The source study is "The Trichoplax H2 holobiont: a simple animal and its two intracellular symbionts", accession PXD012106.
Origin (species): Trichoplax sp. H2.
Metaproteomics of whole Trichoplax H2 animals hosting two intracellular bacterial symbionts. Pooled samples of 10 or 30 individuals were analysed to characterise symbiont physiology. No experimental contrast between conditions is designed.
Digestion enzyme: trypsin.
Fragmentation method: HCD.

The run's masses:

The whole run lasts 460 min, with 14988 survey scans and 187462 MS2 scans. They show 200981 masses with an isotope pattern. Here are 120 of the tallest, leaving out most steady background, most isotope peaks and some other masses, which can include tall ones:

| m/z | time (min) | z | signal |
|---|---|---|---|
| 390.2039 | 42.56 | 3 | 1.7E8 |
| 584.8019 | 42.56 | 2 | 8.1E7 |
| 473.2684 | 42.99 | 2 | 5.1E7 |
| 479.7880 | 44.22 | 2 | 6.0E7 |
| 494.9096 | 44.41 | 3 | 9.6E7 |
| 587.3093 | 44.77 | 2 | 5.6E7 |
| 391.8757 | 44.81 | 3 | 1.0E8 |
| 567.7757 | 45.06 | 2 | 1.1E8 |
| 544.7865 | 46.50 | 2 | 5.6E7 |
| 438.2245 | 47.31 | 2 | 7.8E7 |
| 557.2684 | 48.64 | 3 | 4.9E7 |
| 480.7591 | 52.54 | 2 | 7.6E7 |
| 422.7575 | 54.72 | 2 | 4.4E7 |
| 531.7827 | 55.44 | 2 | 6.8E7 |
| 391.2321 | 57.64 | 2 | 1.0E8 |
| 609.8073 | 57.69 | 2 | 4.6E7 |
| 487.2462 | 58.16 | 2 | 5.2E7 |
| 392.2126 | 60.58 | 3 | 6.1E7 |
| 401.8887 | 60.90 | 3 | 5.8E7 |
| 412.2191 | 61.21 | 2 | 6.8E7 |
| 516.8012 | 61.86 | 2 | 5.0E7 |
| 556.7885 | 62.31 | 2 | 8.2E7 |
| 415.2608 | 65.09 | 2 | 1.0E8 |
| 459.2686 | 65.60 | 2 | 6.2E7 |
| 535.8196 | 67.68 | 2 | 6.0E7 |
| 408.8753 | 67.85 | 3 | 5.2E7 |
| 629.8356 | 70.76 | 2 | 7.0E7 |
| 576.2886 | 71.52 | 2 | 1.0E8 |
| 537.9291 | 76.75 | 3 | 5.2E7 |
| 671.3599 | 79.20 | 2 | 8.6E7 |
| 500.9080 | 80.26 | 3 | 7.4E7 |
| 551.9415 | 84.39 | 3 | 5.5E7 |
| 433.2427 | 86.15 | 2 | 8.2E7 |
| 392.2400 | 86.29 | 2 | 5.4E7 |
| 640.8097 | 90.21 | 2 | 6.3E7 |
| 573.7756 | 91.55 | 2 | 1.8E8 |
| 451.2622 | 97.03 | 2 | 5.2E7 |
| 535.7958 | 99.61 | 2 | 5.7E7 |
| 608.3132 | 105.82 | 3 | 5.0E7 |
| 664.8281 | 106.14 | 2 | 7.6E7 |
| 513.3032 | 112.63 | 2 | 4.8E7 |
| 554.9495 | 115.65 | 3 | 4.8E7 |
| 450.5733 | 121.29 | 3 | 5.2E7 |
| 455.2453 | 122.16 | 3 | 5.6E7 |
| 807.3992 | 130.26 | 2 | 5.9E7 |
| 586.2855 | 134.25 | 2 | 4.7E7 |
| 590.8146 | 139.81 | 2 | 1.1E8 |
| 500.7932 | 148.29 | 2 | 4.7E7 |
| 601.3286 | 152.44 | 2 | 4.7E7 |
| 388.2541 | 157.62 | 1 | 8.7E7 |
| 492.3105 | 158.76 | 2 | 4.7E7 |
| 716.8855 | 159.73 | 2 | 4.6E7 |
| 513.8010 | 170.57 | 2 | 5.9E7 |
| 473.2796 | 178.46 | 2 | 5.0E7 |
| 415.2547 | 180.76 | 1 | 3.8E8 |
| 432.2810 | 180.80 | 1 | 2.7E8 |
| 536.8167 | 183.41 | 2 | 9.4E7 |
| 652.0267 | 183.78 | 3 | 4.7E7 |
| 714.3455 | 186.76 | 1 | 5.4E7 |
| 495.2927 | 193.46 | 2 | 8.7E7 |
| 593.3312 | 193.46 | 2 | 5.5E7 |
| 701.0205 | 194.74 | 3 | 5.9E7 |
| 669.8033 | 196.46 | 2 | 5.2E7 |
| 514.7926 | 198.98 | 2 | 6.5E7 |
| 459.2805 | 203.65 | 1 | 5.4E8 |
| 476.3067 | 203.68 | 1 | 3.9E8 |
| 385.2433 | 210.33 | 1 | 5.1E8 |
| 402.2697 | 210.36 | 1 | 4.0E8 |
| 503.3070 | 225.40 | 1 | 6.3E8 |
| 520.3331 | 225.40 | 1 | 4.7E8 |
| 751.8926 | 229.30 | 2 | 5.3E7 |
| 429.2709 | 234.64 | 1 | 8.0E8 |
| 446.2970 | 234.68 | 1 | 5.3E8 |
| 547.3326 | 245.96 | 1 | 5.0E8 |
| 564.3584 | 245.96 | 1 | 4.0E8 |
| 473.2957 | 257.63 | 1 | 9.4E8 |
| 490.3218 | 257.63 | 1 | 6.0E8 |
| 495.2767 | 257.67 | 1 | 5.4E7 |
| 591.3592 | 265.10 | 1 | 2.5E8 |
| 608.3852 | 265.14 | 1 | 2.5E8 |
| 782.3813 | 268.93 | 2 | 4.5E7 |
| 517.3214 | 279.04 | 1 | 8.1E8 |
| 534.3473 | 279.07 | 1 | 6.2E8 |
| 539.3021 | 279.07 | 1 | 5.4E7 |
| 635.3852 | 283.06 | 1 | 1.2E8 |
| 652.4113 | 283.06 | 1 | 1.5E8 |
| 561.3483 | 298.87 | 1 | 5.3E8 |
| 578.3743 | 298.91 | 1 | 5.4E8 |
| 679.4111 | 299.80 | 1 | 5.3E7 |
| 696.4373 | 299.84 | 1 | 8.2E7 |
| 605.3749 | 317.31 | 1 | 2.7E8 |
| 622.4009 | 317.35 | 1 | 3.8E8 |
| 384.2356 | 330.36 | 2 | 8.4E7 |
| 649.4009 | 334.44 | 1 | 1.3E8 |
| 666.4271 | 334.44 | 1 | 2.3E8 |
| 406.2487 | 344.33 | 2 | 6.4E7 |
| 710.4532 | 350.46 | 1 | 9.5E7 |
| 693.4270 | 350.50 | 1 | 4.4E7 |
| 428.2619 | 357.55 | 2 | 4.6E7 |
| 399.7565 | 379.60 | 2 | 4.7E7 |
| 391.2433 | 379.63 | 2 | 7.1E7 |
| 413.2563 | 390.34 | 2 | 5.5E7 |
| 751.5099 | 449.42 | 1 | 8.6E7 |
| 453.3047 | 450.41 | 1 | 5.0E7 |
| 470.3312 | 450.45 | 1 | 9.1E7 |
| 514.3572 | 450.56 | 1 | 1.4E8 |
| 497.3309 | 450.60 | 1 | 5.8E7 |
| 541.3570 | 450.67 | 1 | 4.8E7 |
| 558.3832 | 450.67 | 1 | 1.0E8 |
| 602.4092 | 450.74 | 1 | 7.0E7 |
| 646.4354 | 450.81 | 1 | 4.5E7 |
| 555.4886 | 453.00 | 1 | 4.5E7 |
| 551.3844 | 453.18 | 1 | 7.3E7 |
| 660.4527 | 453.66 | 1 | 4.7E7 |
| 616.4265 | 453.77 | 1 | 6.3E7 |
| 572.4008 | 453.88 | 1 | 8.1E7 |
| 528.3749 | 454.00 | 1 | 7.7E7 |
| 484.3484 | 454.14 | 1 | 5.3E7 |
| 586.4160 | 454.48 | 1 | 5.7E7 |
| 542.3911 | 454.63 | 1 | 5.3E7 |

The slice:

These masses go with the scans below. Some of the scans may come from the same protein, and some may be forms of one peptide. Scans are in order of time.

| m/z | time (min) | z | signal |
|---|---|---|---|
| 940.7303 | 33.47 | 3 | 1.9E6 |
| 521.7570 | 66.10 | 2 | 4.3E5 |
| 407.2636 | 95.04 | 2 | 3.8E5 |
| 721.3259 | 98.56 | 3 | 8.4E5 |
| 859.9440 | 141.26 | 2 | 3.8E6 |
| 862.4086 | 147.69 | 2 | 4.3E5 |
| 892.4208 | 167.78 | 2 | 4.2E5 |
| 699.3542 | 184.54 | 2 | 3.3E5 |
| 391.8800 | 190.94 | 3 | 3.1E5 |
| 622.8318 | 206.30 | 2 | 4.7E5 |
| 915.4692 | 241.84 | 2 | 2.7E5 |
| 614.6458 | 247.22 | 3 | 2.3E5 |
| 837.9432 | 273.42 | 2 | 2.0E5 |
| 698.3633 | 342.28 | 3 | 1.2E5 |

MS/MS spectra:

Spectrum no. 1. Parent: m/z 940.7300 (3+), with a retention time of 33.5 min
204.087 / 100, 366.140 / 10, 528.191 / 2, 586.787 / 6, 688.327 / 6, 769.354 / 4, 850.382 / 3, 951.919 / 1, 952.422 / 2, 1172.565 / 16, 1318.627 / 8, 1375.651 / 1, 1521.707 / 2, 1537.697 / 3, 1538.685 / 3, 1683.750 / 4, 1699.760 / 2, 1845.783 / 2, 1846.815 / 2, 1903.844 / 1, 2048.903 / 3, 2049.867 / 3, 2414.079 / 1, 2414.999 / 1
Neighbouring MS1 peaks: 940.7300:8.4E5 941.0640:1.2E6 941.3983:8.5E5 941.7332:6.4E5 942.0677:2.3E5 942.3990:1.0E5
Call: unassigned

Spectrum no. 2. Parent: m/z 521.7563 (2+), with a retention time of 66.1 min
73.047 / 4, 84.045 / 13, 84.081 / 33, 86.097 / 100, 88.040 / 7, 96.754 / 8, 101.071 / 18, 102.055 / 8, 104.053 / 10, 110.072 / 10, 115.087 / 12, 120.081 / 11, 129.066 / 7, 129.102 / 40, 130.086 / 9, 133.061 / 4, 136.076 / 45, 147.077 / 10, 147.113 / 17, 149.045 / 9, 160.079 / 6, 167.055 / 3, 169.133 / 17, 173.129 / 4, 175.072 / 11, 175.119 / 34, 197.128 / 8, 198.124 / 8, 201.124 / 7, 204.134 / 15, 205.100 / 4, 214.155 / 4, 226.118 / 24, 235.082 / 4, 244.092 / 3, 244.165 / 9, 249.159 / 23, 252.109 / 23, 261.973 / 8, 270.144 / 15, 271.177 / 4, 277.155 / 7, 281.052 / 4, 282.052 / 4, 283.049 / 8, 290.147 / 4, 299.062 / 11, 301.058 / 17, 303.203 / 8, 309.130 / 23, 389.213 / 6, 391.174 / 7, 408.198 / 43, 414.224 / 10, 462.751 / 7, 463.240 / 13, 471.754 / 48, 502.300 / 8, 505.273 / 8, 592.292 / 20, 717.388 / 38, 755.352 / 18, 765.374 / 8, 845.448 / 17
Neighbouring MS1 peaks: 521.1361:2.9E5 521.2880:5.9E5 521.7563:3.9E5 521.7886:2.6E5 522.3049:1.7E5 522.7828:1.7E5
Call: SSLYSSDVGK - 0.99
Fragment annotation:
86.097 Imm-L/I
136.076 Imm-Y
129.102 y1-H2O
84.081 Imm-K-NH3
592.292 y6
755.352 y7
147.113 y1
270.144 b3-H2O
204.134 y2
175.072 b2
147.077 a2
130.086 y1-NH3
303.203 y3
88.040 Imm-D

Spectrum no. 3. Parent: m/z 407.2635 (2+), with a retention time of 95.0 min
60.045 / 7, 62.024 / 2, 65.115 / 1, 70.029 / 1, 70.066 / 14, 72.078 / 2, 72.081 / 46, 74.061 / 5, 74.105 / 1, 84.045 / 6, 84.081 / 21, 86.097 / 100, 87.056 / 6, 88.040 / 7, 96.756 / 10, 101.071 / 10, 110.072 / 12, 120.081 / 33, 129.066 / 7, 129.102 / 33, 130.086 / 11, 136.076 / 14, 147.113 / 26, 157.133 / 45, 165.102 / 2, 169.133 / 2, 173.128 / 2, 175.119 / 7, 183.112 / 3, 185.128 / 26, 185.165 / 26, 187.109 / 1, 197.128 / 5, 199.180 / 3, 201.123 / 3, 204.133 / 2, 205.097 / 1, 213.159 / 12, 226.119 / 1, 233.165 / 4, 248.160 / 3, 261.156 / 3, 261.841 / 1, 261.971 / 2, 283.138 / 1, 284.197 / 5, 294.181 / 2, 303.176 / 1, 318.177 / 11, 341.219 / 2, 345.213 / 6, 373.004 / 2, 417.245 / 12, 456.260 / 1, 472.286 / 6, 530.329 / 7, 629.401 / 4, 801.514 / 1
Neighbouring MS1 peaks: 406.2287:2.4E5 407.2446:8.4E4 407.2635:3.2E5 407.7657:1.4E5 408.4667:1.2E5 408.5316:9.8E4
Call: ALVIVGNK - 0.99
Fragment annotation:
86.097 Imm-L/I
72.081 Imm-V
157.133 a2
129.102 y1-H2O
147.113 y1
185.165 internal LV-CO
185.128 b2
84.081 Imm-K-NH3
213.159 internal LV
417.245 y4
130.086 y1-NH3
318.177 y3
530.329 y5
87.056 Imm-N
284.197 b3
629.401 y6
261.156 y2

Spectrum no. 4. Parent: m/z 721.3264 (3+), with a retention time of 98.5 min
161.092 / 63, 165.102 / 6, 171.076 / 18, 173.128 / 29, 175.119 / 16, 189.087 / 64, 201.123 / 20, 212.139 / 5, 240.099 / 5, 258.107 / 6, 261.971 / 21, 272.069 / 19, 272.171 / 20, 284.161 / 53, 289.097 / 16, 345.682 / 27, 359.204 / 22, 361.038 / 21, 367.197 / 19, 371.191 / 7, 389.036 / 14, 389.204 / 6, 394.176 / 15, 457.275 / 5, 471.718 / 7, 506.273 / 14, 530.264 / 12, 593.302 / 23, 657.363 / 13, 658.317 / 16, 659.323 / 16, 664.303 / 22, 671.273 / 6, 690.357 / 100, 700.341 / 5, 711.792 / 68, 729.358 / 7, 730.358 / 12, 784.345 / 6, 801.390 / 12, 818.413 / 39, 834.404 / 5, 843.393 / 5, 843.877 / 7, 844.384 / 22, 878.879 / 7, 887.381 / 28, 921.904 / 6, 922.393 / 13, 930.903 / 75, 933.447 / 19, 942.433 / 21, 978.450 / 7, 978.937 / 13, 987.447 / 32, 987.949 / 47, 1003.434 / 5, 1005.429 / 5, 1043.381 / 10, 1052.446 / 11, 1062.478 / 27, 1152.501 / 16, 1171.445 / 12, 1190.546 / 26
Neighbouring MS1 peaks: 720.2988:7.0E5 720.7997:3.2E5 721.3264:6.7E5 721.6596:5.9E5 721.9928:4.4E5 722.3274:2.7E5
Call: TSLSSTEEHQEDQPSFSPR - 0.99
Fragment annotation:
690.357 y6
930.903 y16^2+
189.087 b2
161.092 a2
284.161 b3-H2O
987.949 y17^2+ 13C
818.413 y7
987.447 y17^2+
173.128 internal SL-CO
887.381 y15^2+
1062.478 y9
345.682 y6^2+
1190.546 y10
593.302 y5
359.204 y3
664.303 y11^2+
272.171 y2
201.123 internal SL
933.447 y8
171.076 b2-H2O
175.119 y1
506.273 y4
978.937 y17-NH3^2+
922.393 y16-NH3^2+
801.390 y7-NH3
371.191 b4-H2O
843.877 y14^2+
878.879 y15-NH3^2+
978.450 y17-H2O^2+
389.204 b4
258.107 internal QE
784.345 y13-H2O^2+
921.904 y16-H2O^2+
240.099 internal QE-H2O
Likely interfering peptide: QC(+57.02)FC(+57.02)NAGAYGYK, 2+, precursor 719.80. Ions: b2 289.097, y3 367.197, y4 530.264, y6 658.317, y7 729.358, y9 1003.434

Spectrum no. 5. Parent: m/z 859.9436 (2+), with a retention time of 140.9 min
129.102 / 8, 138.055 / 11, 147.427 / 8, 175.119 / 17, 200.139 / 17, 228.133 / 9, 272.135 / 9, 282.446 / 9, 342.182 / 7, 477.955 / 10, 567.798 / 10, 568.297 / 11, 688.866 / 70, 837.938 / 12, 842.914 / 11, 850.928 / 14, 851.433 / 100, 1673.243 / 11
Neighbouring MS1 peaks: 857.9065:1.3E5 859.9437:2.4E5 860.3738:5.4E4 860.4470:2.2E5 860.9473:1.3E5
Call: no peptide assigned

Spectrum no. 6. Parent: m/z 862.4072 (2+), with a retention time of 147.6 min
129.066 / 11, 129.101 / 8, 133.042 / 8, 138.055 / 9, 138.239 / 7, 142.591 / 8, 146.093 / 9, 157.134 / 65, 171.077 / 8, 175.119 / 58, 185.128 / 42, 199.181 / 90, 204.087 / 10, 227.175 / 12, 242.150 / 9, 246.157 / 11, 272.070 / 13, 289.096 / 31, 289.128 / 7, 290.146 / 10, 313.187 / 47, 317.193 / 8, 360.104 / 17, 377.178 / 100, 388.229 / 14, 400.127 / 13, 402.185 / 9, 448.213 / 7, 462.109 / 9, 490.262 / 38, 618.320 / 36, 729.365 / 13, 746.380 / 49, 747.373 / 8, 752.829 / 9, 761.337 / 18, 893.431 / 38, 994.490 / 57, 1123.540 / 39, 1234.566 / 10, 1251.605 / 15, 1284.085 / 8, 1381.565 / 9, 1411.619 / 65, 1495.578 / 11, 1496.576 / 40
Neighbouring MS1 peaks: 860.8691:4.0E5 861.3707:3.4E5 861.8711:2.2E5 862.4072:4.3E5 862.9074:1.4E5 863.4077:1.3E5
Call: ALQC(+57.02)QETFQQLSDR - 0.99
Fragment annotation:
377.178 y3
157.134 a2
1411.619 y11
175.119 y1
994.490 y8
746.380 y6
313.187 b3
185.128 b2
1123.540 y9
490.262 y4
618.320 y5
289.096 internal QC(+57.02)
761.337 y12-H2O^2+
1251.605 y10
290.146 y2
242.150 internal LQ
133.042 Imm-C(cam)

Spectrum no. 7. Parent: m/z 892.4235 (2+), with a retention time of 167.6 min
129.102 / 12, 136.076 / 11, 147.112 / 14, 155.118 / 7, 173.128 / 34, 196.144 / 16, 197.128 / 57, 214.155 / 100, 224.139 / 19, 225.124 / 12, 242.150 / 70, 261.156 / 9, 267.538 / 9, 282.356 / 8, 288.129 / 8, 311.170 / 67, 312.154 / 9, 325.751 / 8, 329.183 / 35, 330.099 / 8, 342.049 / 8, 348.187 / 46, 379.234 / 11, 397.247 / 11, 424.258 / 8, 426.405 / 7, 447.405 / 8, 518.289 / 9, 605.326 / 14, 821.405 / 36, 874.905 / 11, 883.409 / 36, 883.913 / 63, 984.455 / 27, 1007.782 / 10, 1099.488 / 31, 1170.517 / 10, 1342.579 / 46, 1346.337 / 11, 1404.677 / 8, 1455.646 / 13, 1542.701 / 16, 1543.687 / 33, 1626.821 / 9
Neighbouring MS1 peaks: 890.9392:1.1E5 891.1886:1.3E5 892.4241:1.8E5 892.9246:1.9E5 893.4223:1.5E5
Call: QLSIGDADYSESGLSNK - 0.99
Fragment annotation:
214.155 a2
242.150 b2
311.170 b3-H2O
883.913 prec-NH3^2+
348.187 y3
1342.579 y13
883.409 prec-H2O^2+
821.405 y8
329.183 b3
1099.488 y10
984.455 y9
224.139 b2-H2O
1542.701 y15
605.326 y6
147.112 y1
1455.646 y14
225.124 b2-NH3
129.102 y1-H2O
136.076 Imm-Y
1170.517 y11
312.154 b3-NH3
518.289 y5
261.156 y2
424.258 b4-H2O

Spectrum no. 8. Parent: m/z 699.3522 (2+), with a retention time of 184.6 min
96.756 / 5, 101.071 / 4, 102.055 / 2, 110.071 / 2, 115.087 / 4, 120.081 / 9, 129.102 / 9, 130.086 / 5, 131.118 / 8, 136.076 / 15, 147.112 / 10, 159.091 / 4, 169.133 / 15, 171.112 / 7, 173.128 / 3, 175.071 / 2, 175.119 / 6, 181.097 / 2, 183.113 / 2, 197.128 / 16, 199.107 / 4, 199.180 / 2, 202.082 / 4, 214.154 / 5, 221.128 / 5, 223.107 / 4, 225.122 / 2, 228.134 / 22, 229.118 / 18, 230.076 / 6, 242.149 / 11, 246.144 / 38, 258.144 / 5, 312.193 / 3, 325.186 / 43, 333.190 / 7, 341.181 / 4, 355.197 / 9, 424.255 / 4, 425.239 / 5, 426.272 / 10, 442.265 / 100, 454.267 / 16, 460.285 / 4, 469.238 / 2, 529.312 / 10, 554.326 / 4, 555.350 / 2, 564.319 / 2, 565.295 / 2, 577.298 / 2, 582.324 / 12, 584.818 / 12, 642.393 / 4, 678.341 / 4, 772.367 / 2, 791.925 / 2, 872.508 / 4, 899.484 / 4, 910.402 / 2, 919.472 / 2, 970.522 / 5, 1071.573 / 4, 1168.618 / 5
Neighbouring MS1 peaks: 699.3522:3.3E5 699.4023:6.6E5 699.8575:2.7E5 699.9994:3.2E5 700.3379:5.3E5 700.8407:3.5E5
Call: NDPTAQELPVWK - 0.90
Fragment annotation:
584.818 y10^2+
147.112 y1
529.312 y4
129.102 y1-H2O
333.190 y2
230.076 b2
970.522 y8
130.086 y1-NH3
1168.618 y10
159.091 Imm-W
202.082 a2
101.071 Imm-Q
1071.573 y9
642.393 y5
899.484 y7
102.055 Imm-E

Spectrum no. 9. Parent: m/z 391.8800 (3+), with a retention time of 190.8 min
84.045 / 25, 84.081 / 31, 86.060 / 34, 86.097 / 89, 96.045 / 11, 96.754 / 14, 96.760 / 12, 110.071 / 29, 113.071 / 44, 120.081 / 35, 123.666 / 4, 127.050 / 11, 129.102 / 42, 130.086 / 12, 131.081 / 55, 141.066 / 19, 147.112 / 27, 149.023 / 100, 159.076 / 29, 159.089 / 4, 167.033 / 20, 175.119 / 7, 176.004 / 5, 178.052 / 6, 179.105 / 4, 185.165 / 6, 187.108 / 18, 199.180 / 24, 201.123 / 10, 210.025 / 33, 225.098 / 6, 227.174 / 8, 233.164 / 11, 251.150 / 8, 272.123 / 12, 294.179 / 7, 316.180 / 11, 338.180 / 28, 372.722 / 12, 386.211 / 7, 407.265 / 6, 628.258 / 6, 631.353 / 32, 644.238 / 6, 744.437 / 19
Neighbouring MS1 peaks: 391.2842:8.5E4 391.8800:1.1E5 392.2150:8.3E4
Call: GTGDVLSHLFK - 0.99
Fragment annotation:
86.097 Imm-L/I
131.081 a2
129.102 y1-H2O
120.081 Imm-F
631.353 y5
84.081 Imm-K-NH3
159.076 b2
110.071 Imm-H
338.180 internal LSH
147.112 y1
744.437 y6
141.066 b2-H2O
272.123 internal GDV
372.722 y6^2+
130.086 y1-NH3
316.180 y5^2+
201.123 internal LS
251.150 internal HL
294.179 y2
407.265 y3
225.098 internal SH

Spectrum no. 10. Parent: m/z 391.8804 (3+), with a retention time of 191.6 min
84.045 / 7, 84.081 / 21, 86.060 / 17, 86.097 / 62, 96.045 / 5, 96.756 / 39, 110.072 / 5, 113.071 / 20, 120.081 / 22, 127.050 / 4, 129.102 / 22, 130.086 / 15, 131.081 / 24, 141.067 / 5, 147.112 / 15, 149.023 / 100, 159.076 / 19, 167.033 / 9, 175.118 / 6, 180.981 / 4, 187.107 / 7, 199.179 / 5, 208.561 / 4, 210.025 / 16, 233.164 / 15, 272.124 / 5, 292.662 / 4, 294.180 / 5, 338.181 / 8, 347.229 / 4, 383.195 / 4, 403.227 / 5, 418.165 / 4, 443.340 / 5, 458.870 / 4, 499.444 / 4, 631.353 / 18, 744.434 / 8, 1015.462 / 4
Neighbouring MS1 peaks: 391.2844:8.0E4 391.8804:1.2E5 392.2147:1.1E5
The same precursor as scan 9. Shared peaks include scan 9's b2, y1, y2, y5 and y6.
Call: GTGDVLSHLFK - 0.99
Fragment annotation:
86.097 Imm-L/I
131.081 a2
129.102 y1-H2O
120.081 Imm-F
84.081 Imm-K-NH3
159.076 b2
631.353 y5
130.086 y1-NH3
147.112 y1
744.434 y6
338.181 internal LSH
272.124 internal GDV
141.067 b2-H2O
110.072 Imm-H
294.180 y2

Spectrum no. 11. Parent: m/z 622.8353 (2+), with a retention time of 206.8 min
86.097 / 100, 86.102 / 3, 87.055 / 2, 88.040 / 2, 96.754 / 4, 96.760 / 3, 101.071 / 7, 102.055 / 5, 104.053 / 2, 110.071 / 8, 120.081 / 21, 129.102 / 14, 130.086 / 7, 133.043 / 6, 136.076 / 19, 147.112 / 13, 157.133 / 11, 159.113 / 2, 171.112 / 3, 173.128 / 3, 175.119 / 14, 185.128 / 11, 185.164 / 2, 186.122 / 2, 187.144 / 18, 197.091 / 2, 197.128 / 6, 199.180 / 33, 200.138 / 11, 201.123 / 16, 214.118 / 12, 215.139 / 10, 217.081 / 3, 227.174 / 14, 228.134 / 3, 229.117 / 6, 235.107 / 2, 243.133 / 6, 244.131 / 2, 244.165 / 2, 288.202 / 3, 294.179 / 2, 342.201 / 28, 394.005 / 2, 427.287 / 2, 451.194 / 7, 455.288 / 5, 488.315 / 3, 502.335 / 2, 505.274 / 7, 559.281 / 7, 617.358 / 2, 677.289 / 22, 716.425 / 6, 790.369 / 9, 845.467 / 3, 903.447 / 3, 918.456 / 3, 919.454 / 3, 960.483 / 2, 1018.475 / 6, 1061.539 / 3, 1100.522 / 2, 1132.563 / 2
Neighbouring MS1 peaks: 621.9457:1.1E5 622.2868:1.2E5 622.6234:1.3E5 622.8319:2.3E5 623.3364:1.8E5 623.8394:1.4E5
Call: LLDILPEC(+57.02)GSK - 0.90
Fragment annotation:
86.097 Imm-L/I
199.180 a2
342.201 b3
677.289 y6
201.123 internal LD-CO
129.102 y1-H2O
227.174 b2
147.112 y1
790.369 y7
130.086 y1-NH3
451.194 y4
133.043 Imm-C(cam)
1018.475 y9
229.117 internal LD
102.055 Imm-E
455.288 b4
903.447 y8
427.287 a4
88.040 Imm-D

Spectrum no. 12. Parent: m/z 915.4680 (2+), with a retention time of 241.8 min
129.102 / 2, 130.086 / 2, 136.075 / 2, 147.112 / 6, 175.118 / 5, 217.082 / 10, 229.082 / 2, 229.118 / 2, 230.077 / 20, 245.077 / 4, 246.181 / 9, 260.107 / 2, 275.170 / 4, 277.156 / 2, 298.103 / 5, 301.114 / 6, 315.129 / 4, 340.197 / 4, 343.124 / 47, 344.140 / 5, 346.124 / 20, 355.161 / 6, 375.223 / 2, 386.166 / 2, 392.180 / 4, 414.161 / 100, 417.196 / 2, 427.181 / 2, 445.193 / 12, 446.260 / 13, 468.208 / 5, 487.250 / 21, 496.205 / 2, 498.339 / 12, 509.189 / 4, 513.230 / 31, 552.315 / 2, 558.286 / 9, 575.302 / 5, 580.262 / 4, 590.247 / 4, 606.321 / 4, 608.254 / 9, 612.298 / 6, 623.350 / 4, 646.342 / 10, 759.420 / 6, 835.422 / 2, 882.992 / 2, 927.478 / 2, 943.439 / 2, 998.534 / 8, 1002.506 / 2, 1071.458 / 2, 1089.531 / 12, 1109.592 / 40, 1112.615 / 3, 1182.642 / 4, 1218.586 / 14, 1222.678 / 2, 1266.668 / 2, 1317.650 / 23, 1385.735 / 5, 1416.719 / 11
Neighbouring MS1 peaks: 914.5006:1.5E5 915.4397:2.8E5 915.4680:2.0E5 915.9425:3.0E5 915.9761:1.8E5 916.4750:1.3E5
Call: TDEVYIPLNNIAPDQK - 0.99
Fragment annotation:
1109.592 y10
487.250 y4
346.124 b3
445.193 b4
217.082 b2
558.286 y5
608.254 b5
147.112 y1
1385.735 y12
392.180 internal EVY
590.247 b5-H2O
580.262 a5
275.170 y2
623.350 internal PLNNIA
1222.678 y11
130.086 y1-NH3
129.102 y1-H2O
552.315 internal PLNNI
136.075 Imm-Y
417.196 a4
427.181 b4-H2O

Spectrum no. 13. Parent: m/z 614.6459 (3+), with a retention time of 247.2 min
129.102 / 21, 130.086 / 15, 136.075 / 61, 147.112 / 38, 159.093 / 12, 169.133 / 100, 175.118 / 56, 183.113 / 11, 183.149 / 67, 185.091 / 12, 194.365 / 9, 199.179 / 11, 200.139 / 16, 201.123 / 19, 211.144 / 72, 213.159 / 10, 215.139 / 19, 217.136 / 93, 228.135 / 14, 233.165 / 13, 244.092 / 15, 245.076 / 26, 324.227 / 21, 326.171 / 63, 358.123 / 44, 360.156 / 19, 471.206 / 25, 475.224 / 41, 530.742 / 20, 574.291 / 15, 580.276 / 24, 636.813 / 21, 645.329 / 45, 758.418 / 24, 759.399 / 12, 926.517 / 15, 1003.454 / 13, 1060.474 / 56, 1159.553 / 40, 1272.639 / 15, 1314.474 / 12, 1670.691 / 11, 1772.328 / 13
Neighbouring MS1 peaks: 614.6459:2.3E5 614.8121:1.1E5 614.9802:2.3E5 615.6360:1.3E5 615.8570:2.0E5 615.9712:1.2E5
Call: unknown

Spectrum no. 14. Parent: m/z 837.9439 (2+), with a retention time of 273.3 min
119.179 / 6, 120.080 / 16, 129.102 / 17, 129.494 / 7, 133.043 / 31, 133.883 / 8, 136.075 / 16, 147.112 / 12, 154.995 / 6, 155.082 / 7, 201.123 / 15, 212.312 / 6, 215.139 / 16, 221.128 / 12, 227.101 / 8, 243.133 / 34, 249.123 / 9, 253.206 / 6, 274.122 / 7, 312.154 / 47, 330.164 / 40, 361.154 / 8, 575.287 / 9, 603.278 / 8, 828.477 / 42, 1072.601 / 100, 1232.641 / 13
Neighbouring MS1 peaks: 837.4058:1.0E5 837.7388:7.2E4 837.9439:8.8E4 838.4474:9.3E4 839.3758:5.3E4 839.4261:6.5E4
Call: LESLC(+57.02)PFPTQLIEK - 0.90
Fragment annotation:
1072.601 y9
312.154 b3-H2O
828.477 y7
330.164 b3
243.133 b2
133.043 Imm-C(cam)
129.102 y1-H2O
215.139 a2
120.080 Imm-F
201.123 internal SL
147.112 y1
575.287 a5
361.154 internal SLC(+57.02)
603.278 b5
274.122 internal LC(+57.02)

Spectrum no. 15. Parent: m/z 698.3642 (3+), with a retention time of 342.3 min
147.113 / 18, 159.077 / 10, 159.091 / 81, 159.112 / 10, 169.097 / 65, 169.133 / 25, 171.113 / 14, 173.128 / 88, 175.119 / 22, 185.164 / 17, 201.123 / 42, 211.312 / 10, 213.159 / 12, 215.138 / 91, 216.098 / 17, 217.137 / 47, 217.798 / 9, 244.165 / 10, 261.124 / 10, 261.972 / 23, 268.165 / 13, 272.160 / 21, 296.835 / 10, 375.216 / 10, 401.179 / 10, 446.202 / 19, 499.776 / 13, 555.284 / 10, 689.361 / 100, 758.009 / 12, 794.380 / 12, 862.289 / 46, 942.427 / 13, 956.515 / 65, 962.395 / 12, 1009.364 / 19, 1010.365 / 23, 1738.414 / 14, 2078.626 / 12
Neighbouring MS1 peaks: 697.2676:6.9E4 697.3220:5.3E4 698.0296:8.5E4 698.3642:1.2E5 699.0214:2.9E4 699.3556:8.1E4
Call: unidentified

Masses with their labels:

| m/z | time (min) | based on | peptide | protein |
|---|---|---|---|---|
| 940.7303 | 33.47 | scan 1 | unknown | - |
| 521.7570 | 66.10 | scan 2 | SSLYSSDVGK | Transketolase-like pyrimidine-binding domain-containing protein (B3RJT4) |
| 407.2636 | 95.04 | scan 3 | ALVIVGNK | Small ribosomal subunit protein uS5m (B3S6D2) |
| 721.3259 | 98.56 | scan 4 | TSLSSTEEHQEDQPSFSPR | Small ribosomal subunit protein uS5m (B3S6D2) |
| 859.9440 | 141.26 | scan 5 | unknown | - |
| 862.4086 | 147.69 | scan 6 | ALQC(+57.02)QETFQQLSDR | Small ribosomal subunit protein uS5m (B3S6D2) |
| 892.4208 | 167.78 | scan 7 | QLSIGDADYSESGLSNK | Transketolase-like pyrimidine-binding domain-containing protein (B3RJT4) |
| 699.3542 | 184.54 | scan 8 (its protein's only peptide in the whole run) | NDPTAQELPVWK | Peroxisomal membrane protein PEX16 (B3SAX0) (rests on one peptide) |
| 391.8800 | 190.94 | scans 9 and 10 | GTGDVLSHLFK | Transketolase-like pyrimidine-binding domain-containing protein (B3RJT4) |
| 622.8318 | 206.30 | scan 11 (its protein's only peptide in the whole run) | LLDILPEC(+57.02)GSK | CARD domain-containing protein (B3S622) (rests on one peptide) |
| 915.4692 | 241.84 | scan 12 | TDEVYIPLNNIAPDQK | Transketolase-like pyrimidine-binding domain-containing protein (B3RJT4) |
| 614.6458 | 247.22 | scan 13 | unknown | - |
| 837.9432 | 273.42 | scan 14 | LESLC(+57.02)PFPTQLIEK | Transketolase-like pyrimidine-binding domain-containing protein (B3RJT4) |
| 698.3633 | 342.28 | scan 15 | unknown | - |

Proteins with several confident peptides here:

- Scans 2, 7, 9, 10, 12 and 14: 5 peptides of Transketolase-like pyrimidine-binding domain-containing protein (TRIADDRAFT_19360, B3RJT4, Trichoplax adhaerens). These scans cover residues 155-165, 202-218, 273-282, 508-523 and 728-741 of its 814 residues.
- Scans 3, 4 and 6: 3 peptides of Small ribosomal subunit protein uS5m (TRIADDRAFT_59764, B3S6D2, Trichoplax adhaerens). These scans cover residues 108-126, 190-197 and 299-312 of its 358 residues.